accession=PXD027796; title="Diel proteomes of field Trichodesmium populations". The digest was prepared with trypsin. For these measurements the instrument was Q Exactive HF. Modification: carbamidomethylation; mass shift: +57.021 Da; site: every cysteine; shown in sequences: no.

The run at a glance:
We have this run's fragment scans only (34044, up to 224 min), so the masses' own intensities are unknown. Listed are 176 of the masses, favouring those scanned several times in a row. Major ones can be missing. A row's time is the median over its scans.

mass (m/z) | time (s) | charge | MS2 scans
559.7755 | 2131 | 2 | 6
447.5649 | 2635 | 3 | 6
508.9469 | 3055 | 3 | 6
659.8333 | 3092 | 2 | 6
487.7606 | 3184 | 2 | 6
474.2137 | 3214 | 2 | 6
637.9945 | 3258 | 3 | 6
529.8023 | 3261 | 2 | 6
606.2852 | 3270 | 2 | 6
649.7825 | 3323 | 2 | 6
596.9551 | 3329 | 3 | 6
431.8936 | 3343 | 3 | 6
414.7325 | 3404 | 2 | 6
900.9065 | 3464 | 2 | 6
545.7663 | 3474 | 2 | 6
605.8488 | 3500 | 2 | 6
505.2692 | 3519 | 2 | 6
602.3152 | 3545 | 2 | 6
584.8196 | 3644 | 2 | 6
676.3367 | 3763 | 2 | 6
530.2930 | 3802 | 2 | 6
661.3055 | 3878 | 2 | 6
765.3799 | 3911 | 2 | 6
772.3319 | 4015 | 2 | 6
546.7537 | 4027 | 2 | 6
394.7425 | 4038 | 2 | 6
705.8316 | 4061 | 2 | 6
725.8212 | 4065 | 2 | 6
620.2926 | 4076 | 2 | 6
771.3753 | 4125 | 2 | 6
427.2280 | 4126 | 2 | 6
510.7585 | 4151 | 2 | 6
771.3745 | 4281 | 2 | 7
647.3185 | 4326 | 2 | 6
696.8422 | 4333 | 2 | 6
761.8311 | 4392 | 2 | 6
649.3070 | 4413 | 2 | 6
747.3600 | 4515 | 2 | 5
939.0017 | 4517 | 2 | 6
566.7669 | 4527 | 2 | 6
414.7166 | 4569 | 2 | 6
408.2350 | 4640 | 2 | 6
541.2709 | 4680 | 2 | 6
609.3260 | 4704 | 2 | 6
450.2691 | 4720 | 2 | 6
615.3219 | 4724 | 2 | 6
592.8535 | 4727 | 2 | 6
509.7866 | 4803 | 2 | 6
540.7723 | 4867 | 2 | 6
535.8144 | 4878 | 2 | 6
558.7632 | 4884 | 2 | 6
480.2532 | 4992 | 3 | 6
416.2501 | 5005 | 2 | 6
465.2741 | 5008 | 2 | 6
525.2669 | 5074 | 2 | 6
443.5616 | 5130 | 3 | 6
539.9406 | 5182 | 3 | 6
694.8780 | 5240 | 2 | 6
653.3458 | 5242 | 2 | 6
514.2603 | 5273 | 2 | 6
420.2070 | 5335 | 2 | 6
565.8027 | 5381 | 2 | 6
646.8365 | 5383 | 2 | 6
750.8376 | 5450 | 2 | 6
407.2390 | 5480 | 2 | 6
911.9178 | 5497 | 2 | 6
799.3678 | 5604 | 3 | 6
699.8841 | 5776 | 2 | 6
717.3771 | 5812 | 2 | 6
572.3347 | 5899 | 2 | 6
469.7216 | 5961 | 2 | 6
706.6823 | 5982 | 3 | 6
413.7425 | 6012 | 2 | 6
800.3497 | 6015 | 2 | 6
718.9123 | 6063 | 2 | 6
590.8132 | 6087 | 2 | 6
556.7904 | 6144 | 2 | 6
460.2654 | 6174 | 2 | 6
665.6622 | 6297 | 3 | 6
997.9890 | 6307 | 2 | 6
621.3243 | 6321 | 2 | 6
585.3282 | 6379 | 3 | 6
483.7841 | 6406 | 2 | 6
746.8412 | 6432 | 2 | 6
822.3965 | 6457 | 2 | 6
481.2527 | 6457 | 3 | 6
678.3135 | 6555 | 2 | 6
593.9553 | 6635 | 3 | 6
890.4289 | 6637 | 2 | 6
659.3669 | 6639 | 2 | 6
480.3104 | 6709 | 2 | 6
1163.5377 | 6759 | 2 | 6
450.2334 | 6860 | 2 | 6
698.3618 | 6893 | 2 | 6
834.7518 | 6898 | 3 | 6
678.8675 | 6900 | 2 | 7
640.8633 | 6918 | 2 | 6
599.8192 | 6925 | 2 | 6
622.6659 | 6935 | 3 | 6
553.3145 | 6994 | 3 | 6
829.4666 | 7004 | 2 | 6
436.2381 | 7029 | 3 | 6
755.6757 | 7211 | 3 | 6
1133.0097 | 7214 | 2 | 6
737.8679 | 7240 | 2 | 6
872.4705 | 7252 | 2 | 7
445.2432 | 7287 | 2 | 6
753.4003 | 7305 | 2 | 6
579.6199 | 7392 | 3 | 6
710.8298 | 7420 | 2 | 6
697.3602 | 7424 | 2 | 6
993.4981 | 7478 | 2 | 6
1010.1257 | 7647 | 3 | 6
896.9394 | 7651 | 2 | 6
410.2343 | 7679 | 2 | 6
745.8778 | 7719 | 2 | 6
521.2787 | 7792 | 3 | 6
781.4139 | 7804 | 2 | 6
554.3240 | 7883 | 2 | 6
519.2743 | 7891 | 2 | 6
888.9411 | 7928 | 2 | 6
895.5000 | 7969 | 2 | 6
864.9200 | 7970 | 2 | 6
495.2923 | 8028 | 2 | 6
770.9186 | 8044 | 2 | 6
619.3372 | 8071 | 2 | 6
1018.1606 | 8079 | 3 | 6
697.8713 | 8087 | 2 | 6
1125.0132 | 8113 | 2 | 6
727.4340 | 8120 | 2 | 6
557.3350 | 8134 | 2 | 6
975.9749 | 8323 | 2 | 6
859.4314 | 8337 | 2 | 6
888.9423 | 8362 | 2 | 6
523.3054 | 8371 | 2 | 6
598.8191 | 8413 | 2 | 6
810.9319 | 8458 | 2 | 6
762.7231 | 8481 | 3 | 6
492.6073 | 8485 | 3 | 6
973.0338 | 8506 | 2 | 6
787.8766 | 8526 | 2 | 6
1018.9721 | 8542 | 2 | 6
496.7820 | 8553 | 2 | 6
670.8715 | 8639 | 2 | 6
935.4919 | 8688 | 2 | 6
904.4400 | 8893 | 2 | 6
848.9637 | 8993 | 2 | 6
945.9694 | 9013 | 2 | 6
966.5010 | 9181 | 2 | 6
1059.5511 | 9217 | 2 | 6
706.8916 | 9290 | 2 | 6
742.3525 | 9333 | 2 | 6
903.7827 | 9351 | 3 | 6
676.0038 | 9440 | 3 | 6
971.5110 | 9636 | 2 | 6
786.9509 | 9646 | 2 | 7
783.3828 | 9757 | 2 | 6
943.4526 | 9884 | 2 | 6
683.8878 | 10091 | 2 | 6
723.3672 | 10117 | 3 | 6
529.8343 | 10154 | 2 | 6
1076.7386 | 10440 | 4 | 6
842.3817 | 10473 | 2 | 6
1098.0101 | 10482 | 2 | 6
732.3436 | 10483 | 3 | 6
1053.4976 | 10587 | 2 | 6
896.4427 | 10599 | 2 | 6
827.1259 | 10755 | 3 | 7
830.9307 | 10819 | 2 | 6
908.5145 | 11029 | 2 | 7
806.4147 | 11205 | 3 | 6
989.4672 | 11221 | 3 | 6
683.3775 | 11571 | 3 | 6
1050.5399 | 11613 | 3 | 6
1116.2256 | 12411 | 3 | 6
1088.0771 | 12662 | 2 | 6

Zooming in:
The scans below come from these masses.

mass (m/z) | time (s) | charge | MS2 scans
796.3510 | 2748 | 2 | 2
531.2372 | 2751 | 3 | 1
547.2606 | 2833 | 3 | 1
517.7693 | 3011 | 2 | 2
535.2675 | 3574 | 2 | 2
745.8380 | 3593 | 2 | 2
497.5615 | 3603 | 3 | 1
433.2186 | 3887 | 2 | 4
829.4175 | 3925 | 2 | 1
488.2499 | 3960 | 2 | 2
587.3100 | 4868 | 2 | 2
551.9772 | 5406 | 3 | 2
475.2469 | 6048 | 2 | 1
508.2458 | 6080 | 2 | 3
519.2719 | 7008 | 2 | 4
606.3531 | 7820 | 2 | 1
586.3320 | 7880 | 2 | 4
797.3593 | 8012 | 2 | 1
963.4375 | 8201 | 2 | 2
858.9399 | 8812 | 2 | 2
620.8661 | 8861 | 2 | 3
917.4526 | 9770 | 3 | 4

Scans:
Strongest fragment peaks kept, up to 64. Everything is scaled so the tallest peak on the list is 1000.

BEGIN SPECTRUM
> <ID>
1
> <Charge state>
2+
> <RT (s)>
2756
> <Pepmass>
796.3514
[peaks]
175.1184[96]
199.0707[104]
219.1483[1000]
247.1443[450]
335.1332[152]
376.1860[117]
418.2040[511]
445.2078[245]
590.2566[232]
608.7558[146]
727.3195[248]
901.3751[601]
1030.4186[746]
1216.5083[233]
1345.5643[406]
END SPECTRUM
Marked peaks: y1 +R = 175.12 | y3 +QD = 418.20 | y5 +GD = 590.26 | y6 +H = 727.32 | y8 +SS = 901.38 | y9 +E = 1030.42 | y11 +SV = 1216.51 | y11^2 = 608.76 | y12 +E = 1345.56 | b2 +FV = 247.14 | b3 +E = 376.19 | b4-H2O = 445.21 | a2 = 219.15
Best hit: FVESVESSHGDQDR (almost certain, 99%)

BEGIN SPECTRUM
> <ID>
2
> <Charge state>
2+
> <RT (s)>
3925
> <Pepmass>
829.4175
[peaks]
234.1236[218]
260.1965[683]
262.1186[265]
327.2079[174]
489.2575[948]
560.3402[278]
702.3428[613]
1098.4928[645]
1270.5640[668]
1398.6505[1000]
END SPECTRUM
Marked peaks: y2 +IK = 260.20 | y5 +TAQ = 560.34 | b2 +NF = 262.12 | b4 +AR = 489.26 | b10 = 1098.49 | b13 +TAQ = 1398.65 | a2 = 234.12
Best hit: NFARPPEGNDTAQIK (highly likely, 90%)

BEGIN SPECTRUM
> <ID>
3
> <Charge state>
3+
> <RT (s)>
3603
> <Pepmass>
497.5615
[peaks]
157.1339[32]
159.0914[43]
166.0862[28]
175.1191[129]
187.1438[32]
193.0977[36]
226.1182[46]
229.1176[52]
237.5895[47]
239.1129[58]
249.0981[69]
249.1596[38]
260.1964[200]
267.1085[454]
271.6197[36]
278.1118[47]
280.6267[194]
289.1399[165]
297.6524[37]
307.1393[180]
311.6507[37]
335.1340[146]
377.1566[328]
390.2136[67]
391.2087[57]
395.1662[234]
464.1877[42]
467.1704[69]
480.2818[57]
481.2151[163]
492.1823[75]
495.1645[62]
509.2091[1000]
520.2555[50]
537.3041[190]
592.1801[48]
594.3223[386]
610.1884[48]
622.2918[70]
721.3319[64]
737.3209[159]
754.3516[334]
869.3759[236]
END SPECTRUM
Marked peaks: y2 +LK = 260.20 | y4 +GY = 480.28 | y5 +G = 537.30 | y6 +G = 594.32 | y7 +C = 754.35 | y8 +D = 869.38 | b2 +HE = 267.11 | b3 +Q = 395.17 | b4 +N = 509.21 | b5 +I = 622.29 | b5^2 = 311.65 | b6 +D = 737.32 | b2-H2O = 249.10 | b3-H2O = 377.16 | b4-NH3 = 492.18 | a2 = 239.11 | a4 = 481.22 | internal-ID = 229.12 | internal-GGY = 278.11 | internal-GGGY = 335.13
Best hit: HEQNIDCGGGYLK (about even, 50%); alternatively HEQNLDCGGGYIK (about even, 50%)
Mass alone cannot separate the I and L versions.

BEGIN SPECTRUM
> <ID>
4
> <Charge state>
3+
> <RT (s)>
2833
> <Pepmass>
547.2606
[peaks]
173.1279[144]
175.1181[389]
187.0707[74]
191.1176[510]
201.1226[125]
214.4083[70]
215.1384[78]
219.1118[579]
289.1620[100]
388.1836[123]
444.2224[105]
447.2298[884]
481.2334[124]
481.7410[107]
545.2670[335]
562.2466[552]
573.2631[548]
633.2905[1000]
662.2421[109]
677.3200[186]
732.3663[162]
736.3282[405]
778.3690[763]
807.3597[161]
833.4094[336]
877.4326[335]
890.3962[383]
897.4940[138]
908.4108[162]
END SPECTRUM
Marked peaks: y1 +R = 175.12 | y2 +N = 289.16 | y4 +SA = 447.23 | y6 +AD = 633.29 | y7 +V = 732.37 | y8 +T = 833.41 | b4 = 388.18 | b6 +GQ = 573.26 | b7 +Y = 736.33 | b8 +A = 807.36 | b9 +T = 908.41 | y9-NH3^2 = 444.22 | b9-H2O = 890.40 | a6 = 545.27 | internal-TV-CO = 173.13 | internal-AD = 187.07 | internal-TV = 201.12
Best hit: KGSN(+0.98)GQYATVADSANR (highly likely, 90%); alternatively KGSNGQ(+0.98)YATVADSANR (less likely, 5%)
Same sequence; the site is what is uncertain.

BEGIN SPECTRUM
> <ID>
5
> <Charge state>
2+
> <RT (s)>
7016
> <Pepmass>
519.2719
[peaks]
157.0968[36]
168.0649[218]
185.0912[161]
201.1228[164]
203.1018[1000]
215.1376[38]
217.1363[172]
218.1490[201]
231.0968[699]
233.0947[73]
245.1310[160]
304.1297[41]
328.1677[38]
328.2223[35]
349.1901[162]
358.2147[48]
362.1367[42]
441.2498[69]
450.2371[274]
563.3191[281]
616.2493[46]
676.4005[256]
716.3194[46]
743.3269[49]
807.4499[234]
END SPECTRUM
Marked peaks: y2 +AK = 218.15 | y3 +M = 349.19 | y4 +T = 450.24 | y5 +L = 563.32 | y6 +L = 676.40 | y7 +M = 807.45 | b2 +TE = 231.10 | b3 +M = 362.14 | y2-NH3 = 201.12 | a2 = 203.10 | internal-LT = 215.14 | internal-ML-CO = 217.14 | internal-TM = 233.09 | internal-ML = 245.13 | internal-TMA = 304.13 | internal-LLT = 328.22 | internal-MLL = 358.21
Best hit: TEMLLTMAK (almost certain, 99%)

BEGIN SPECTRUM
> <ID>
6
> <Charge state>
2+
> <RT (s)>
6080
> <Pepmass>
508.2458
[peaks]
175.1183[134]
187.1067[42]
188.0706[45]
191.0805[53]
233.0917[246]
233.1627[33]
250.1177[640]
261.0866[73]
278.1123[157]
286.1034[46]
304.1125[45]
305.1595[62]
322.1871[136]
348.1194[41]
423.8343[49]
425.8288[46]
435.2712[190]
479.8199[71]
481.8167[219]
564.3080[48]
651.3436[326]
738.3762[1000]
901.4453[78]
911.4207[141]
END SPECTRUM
Marked peaks: y1 +R = 175.12 | y2 +F = 322.19 | y3 +L = 435.27 | y4 +E = 564.31 | y5 +S = 651.34 | y6 +S = 738.38 | y7 +Y = 901.45 | b2 +NY = 278.11 | y2-NH3 = 305.16 | b2-NH3 = 261.09 | b3-NH3 = 348.12 | a2 = 250.12 | internal-SSE-H2O = 286.10 | internal-SSE = 304.11
Best hit: NYSSELFR (almost certain, 99%)

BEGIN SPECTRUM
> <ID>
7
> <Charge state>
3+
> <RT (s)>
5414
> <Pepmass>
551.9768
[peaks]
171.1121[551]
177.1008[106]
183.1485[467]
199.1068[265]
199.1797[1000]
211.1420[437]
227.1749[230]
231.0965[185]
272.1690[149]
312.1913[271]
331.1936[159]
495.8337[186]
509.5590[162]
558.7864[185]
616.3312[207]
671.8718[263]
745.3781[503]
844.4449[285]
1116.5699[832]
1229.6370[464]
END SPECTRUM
Marked peaks: y5 = 616.33 | y6 +E = 745.38 | y7 +V = 844.44 | y10 +SGQ = 1116.57 | y10^2 = 558.79 | y11 +I = 1229.64 | y12^2 +I = 671.87 | b2 +TP = 199.11 | b3 +L = 312.19 | a2 = 171.11 | internal-PL-CO = 183.15 | internal-LI-CO = 199.18 | internal-PL = 211.14 | internal-LI = 227.17
Best hit: TPLIISGQVERPSEK (almost certain, 99%)

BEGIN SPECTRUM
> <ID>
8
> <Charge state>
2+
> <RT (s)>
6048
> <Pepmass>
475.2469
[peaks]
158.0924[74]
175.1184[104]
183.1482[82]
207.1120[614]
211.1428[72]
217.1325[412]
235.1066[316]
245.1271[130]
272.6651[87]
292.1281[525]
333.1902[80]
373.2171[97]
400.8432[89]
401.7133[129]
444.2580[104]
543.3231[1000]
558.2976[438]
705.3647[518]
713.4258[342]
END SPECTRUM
Marked peaks: no assignments
Best hit: unknown

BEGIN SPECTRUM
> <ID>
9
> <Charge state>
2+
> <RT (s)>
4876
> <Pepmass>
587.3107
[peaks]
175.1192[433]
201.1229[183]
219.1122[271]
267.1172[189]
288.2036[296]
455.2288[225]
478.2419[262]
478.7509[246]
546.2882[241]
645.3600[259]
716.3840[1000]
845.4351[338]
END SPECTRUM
Marked peaks: y1 +R = 175.12 | y2 +I = 288.20 | y4 +EE = 546.29 | y5 +V = 645.36 | y7 +EA = 845.44 | b2 +LS = 201.12 | y8-H2O^2 = 478.24
Best hit: LSQEAVEEIR (almost certain, 99%)

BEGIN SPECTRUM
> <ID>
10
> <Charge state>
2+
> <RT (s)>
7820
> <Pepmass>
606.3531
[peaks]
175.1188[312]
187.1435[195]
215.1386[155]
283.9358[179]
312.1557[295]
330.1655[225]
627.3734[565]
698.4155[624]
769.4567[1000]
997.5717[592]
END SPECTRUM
Marked peaks: y1 +R = 175.12 | y6 = 698.42 | y7 +A = 769.46 | y9 +DL = 997.57 | b2 +IT = 215.14 | b3 +D = 330.17 | b3-H2O = 312.16 | a2 = 187.14
Best hit: ITDLAAPELIR (almost certain, 99%)

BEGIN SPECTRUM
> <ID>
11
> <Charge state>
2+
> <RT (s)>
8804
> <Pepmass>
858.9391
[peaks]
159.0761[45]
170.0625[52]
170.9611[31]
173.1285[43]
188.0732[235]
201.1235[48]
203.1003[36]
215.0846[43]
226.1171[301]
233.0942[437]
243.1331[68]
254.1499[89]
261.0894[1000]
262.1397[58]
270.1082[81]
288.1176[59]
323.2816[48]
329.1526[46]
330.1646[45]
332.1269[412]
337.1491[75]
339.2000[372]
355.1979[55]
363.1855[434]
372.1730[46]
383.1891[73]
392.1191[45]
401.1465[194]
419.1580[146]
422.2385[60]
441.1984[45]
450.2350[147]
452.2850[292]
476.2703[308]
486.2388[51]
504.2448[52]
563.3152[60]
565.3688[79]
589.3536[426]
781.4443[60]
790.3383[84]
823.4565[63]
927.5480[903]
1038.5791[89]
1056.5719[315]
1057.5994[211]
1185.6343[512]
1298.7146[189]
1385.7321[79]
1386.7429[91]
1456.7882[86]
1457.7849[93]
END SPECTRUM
Marked peaks: y2 +DK = 262.14 | y3 +T = 363.19 | y4 +I = 476.27 | y5 +L = 589.35 | y8 +PQI = 927.55 | y10 +EE = 1185.63 | y11 +L = 1298.71 | y13 +AS = 1456.79 | b2 +ME = 261.09 | b3 +A = 332.13 | b4 +S = 419.16 | y9-H2O = 1038.58 | b4-H2O = 401.15 | a2 = 233.09 | internal-AS = 159.08 | internal-SL-CO = 173.13 | internal-SL = 201.12 | internal-PQ = 226.12 | internal-LE = 243.13 | internal-EAS-H2O = 270.11 | internal-EAS = 288.12 | internal-SLE = 330.16 | internal-PQI = 339.20 | internal-LEE = 372.17 | internal-PQIL = 452.29 | internal-PQILI = 565.37 | y13 isotope = 1457.78
Best hit: MEASLEEPQILITDK (almost certain, 99%)

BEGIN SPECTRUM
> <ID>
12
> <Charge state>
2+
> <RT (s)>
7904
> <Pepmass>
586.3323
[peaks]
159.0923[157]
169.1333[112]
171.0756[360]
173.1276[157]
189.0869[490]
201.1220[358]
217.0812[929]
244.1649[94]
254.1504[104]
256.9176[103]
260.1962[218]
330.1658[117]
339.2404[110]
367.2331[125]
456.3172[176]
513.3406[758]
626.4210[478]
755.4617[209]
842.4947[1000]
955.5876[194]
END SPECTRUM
Marked peaks: no assignments
Best hit: no reliable match

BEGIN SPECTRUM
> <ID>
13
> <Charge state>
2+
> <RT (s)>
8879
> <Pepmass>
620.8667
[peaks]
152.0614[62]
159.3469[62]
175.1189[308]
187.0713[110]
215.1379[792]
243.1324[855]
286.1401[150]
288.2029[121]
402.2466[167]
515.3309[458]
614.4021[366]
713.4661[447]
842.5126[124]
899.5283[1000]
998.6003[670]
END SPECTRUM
Marked peaks: y1 +R = 175.12 | y4 +GAV = 402.25 | y5 +I = 515.33 | y6 +V = 614.40 | y7 +V = 713.47 | y8 +E = 842.51 | y9 +G = 899.53 | y10 +V = 998.60 | b2 +LE = 243.13 | a2 = 215.14 | internal-GE = 187.07 | internal-EVG = 286.14
Best hit: LEVGEVVIGAVR (almost certain, 99%)

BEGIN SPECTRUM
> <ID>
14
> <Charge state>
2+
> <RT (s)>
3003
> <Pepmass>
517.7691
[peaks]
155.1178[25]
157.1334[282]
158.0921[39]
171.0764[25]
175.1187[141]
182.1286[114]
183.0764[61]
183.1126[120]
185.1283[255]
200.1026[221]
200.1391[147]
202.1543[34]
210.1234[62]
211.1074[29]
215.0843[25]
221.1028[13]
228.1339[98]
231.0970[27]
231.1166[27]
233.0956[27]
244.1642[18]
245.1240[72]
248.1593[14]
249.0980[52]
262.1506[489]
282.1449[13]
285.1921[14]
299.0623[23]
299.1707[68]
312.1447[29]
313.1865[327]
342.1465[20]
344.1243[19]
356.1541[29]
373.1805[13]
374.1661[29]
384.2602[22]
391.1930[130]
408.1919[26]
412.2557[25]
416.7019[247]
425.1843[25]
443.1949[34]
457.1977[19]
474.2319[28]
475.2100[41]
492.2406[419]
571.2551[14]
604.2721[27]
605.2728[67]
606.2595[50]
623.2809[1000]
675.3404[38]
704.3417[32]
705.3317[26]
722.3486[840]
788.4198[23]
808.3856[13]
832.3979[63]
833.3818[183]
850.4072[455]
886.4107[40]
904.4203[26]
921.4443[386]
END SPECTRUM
Marked peaks: y1 +R = 175.12 | y2 +S = 262.15 | y3 +E = 391.19 | y4 +T = 492.24 | y5 +M = 623.28 | y5^2 = 312.14 | y6 +V = 722.35 | y7 +Q = 850.41 | y8 +A = 921.44 | b2 +IA = 185.13 | b3 +Q = 313.19 | b4 +V = 412.26 | y1-NH3 = 158.09 | y2-NH3 = 245.12 | y3-H2O = 373.18 | y3-NH3 = 374.17 | y4-H2O = 474.23 | y4-NH3 = 475.21 | y5-H2O = 605.27 | y5-NH3 = 606.26 | y6-H2O = 704.34 | y7-H2O = 832.40 | y7-NH3 = 833.38 | y7-H2O^2 = 416.70 | y8-NH3 = 904.42 | a2 = 157.13 | a3 = 285.19 | a4 = 384.26 | internal-AQ = 200.10 | internal-QV-CO = 200.14 | internal-MT-H2O = 215.08 | internal-QV = 228.13 | internal-TE = 231.10 | internal-VM = 231.12 | internal-MT = 233.10 | internal-AQV = 299.17
Best hit: IAQVMTESR (almost certain, 99%)

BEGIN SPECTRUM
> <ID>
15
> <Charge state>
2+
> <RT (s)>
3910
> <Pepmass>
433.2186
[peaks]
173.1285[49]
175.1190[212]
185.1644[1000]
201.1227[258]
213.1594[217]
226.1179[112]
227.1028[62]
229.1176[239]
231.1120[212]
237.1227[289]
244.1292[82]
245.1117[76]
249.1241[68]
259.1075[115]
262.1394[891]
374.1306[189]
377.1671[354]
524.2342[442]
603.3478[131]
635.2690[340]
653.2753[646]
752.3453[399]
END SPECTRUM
Marked peaks: y2 +DK = 262.14 | y3 +D = 377.17 | y4 +F = 524.23 | y5 +E = 653.28 | y6 +V = 752.35 | b2 +IV = 213.16 | y2-H2O = 244.13 | y2-NH3 = 245.11 | y5-H2O = 635.27 | a2 = 185.16 | internal-VE-CO = 201.12 | internal-VE = 229.12
Best hit: IVEFDDK (highly likely, 85%); alternatively another sequence or form (less likely, 15%)

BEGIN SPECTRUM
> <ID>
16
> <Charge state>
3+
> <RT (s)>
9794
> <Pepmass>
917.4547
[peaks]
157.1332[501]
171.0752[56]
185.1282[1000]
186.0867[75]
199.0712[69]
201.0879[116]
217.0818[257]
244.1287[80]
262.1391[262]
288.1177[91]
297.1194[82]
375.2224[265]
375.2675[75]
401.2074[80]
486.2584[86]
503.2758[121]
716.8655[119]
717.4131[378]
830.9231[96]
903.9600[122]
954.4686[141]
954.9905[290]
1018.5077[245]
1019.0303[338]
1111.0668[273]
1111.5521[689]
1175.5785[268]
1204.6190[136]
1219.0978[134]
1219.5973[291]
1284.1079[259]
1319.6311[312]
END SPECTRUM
Marked peaks: y2 +DK = 262.14 | y3 +L = 375.22 | y4 +Q = 503.28 | y6 +TL = 717.41 | y10 = 1204.62 | y11 +D = 1319.63 | y12^2 +L = 716.87 | y15^2 +FNI = 903.96 | y17^2 +QT = 1018.51 | y19^2 +GQ = 1111.07 | y20^2 +E = 1175.58 | y21^2 +S = 1219.10 | b2 +IA = 185.13 | b4 +ES = 401.21 | y2-H2O = 244.13 | y4-NH3 = 486.26 | a2 = 157.13 | internal-GQ = 186.09 | internal-ES-H2O = 199.07 | internal-AE = 201.09 | internal-ES = 217.08 | internal-AES = 288.12 | y21^2 isotope = 1219.60
Best hit: IAESEGQQTFNILDRTDDTLQLDK (almost certain, 99%)

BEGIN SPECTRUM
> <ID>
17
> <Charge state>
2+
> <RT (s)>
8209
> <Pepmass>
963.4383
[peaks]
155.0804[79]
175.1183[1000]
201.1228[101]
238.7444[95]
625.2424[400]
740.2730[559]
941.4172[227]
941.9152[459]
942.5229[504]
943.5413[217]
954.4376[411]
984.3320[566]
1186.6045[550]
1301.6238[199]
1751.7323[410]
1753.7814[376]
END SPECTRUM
Marked peaks: y1 +R = 175.12 | y8 = 942.52 | y10 +ED = 1186.60 | y11 +D = 1301.62 | b2 +TV = 201.12 | b6 = 625.24 | b7 +D = 740.27 | b9 +ED = 984.33 | b16 = 1751.73 | precursor-H2O^2 = 954.44
Best hit: TVTGEDDEDLIQQIGDR plus a sodium ion in place of a proton (+21.982 Da), site not determined (about even, 40%); alternatively another sequence or form (about even, 60%)

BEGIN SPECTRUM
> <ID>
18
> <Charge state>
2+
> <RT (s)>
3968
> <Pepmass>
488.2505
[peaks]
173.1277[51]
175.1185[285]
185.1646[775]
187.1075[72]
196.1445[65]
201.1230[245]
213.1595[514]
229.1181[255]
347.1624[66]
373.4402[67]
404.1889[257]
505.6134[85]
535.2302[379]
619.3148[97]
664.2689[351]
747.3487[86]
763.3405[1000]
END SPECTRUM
Marked peaks: y1 +R = 175.12 | y3 +GD = 347.16 | y4 +G = 404.19 | y5 +M = 535.23 | y6 +E = 664.27 | y7 +V = 763.34 | b2 +VI = 213.16 | a2 = 185.16 | internal-VE-CO = 201.12 | internal-VE = 229.12
Best hit: VIVEMGGDR (almost certain, 99%)

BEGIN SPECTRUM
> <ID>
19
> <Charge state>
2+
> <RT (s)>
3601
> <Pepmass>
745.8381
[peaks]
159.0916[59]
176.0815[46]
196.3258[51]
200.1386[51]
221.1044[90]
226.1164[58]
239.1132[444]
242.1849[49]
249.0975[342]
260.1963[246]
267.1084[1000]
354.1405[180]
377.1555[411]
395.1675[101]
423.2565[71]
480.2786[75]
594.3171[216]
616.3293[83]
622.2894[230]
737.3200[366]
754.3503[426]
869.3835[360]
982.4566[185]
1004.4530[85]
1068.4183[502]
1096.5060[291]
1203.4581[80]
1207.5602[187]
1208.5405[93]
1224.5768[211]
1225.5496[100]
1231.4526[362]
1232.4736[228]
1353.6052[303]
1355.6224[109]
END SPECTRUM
Marked peaks: y2 +LK = 260.20 | y3 +Y = 423.26 | y4 +G = 480.28 | y6 +GG = 594.32 | y7 +C = 754.35 | y8 +D = 869.38 | y9 +I = 982.46 | y10 +N = 1096.51 | y11 +Q = 1224.58 | y12 +E = 1353.61 | b2 +HE = 267.11 | b3 +Q = 395.17 | b5 +NI = 622.29 | b6 +D = 737.32 | b10 = 1068.42 | y2-H2O = 242.18 | y11-NH3 = 1207.56 | b2-H2O = 249.10 | b3-H2O = 377.16 | a2 = 239.11
Best hit: HEQNIDCGGGYLK (about even, 50%); alternatively HEQNLDCGGGYIK (about even, 50%)
Mass alone cannot separate the I and L versions.

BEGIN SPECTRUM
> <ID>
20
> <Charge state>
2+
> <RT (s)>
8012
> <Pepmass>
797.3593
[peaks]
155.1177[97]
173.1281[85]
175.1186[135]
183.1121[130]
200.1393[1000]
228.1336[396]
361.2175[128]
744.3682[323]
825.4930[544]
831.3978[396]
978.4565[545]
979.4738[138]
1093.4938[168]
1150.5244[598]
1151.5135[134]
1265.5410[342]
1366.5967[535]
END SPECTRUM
Marked peaks: y1 +R = 175.12 | y3 +SV = 361.22 | y6 +GYY = 744.37 | y7 +S = 831.40 | y8 +F = 978.46 | y9 +D = 1093.49 | y10 +G = 1150.52 | y11 +D = 1265.54 | y12 +T = 1366.60 | b2 +NL = 228.13 | a2 = 200.14
Best hit: NLTDGDFSGYYSVR (almost certain, 99%)

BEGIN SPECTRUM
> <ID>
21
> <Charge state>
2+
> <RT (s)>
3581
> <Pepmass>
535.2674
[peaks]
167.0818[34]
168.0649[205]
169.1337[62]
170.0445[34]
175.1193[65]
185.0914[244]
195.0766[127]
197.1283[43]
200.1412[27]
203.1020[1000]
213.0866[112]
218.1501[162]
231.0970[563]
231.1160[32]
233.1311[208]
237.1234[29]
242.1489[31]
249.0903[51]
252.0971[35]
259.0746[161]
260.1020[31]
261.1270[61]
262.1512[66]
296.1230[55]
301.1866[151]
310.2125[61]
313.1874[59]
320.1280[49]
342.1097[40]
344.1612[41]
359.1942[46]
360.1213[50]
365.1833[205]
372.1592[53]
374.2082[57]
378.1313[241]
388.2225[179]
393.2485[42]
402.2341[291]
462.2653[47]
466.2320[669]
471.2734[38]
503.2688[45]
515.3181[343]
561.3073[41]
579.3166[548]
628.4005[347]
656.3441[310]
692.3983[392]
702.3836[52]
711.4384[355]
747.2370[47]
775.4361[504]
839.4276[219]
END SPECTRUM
Against scan 5, the neutral mass is about 31.99 Da heavier. Recurring here: scan 5's b2 and y2. Moved by the same mass: scan 5's y7 to 839.43.
Marked peaks: y2 +AK = 218.15 | y3 +M(+15.99) = 365.18 | y4 +T = 466.23 | y5 +L = 579.32 | y6 +L = 692.40 | y7 +M(+15.99) = 839.43 | b2 +TE = 231.10 | b3 +M(+15.99) = 378.13 | y3-CH4SO = 301.19 | y4-CH4SO = 402.23 | y5-CH4SO = 515.32 | y5-H2O = 561.31 | y6-CH4SO = 628.40 | y7-CH4SO = 775.44 | b2-H2O = 213.09 | b3-H2O = 360.12 | a2 = 203.10 | precursor-CH4SO^2 = 503.27 | internal-M(+15.99)L-CO = 233.13 | internal-TM(+15.99) = 249.09 | internal-M(+15.99)L = 261.13 | internal-TM(+15.99)A = 320.13 | internal-M(+15.99)LL = 374.21
Best hit: TEM(+15.99)LLTM(+15.99)AK (almost certain, 99%)

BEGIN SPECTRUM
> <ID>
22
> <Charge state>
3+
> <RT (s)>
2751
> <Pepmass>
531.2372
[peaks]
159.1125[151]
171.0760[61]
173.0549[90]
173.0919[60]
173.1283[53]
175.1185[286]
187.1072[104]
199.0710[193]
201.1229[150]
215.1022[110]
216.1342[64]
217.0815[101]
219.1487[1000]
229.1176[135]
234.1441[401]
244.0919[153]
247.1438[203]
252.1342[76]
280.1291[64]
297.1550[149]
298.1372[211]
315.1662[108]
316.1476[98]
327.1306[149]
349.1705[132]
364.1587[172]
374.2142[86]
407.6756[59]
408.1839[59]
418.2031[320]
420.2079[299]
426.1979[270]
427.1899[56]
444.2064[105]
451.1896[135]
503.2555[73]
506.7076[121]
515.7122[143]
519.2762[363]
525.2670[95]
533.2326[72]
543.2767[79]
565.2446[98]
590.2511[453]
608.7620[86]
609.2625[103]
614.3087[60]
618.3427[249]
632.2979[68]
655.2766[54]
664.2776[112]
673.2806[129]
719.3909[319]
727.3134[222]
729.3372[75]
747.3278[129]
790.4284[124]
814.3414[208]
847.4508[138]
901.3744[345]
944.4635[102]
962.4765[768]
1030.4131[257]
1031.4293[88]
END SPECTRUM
Same neutral mass as scan 1, in a different charge state and at about the same time. The peaks in common include that scan's b2, y1, y3, y5, y6, y8, y9 and y11^2.
Marked peaks: y1 +R = 175.12 | y3 +QD = 418.20 | y4 +D = 533.23 | y5 +G = 590.25 | y6 +H = 727.31 | y6^2 = 364.16 | y7 +S = 814.34 | y7^2 = 407.68 | y8 +S = 901.37 | y8^2 = 451.19 | y9 +E = 1030.41 | y9^2 = 515.71 | y10^2 +V = 565.24 | y11^2 +S = 608.76 | y12^2 +E = 673.28 | b2 +FV = 247.14 | y9-H2O^2 = 506.71 | y12-H2O^2 = 664.28 | a2 = 219.15 | internal-SV-CO = 159.11 | internal-GD = 173.05 | internal-SV = 187.11 | internal-ES-H2O = 199.07 | internal-VE-CO = 201.12 | internal-ES = 217.08 | internal-VE = 229.12 | internal-DQ = 244.09 | internal-VES-H2O = 298.14 | internal-VES = 316.15 | y11^2 isotope = 609.26
Best hit: FVESVESSHGDQDR (almost certain, 99%)

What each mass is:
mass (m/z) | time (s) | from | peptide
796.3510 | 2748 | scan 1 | FVESVESSHGDQDR
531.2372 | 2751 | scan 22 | FVESVESSHGDQDR
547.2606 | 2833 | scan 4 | KGSN(+0.98)GQYATVADSANR (site uncertain)
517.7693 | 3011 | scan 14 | IAQVMTESR
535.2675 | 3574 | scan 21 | TEM(+15.99)LLTM(+15.99)AK
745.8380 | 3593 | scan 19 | HEQNIDCGGGYLK (I or L uncertain)
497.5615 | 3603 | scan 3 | HEQNIDCGGGYLK (I or L uncertain)
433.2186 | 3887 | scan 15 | IVEFDDK
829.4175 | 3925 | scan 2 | NFARPPEGNDTAQIK
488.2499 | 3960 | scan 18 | VIVEMGGDR
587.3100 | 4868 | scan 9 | LSQEAVEEIR
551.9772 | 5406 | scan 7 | TPLIISGQVERPSEK
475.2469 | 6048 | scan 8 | not assigned
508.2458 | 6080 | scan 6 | NYSSELFR
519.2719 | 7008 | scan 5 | TEMLLTMAK
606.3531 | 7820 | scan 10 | ITDLAAPELIR
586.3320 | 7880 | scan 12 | not assigned
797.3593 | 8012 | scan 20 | NLTDGDFSGYYSVR
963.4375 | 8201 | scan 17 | TVTGEDDEDLIQQIGDR, carrying a sodium ion in place of a proton (+21.982 Da) at an undetermined site (only a guess)
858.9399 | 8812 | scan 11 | MEASLEEPQILITDK
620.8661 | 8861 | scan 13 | LEVGEVVIGAVR
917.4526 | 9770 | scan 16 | IAESEGQQTFNILDRTDDTLQLDK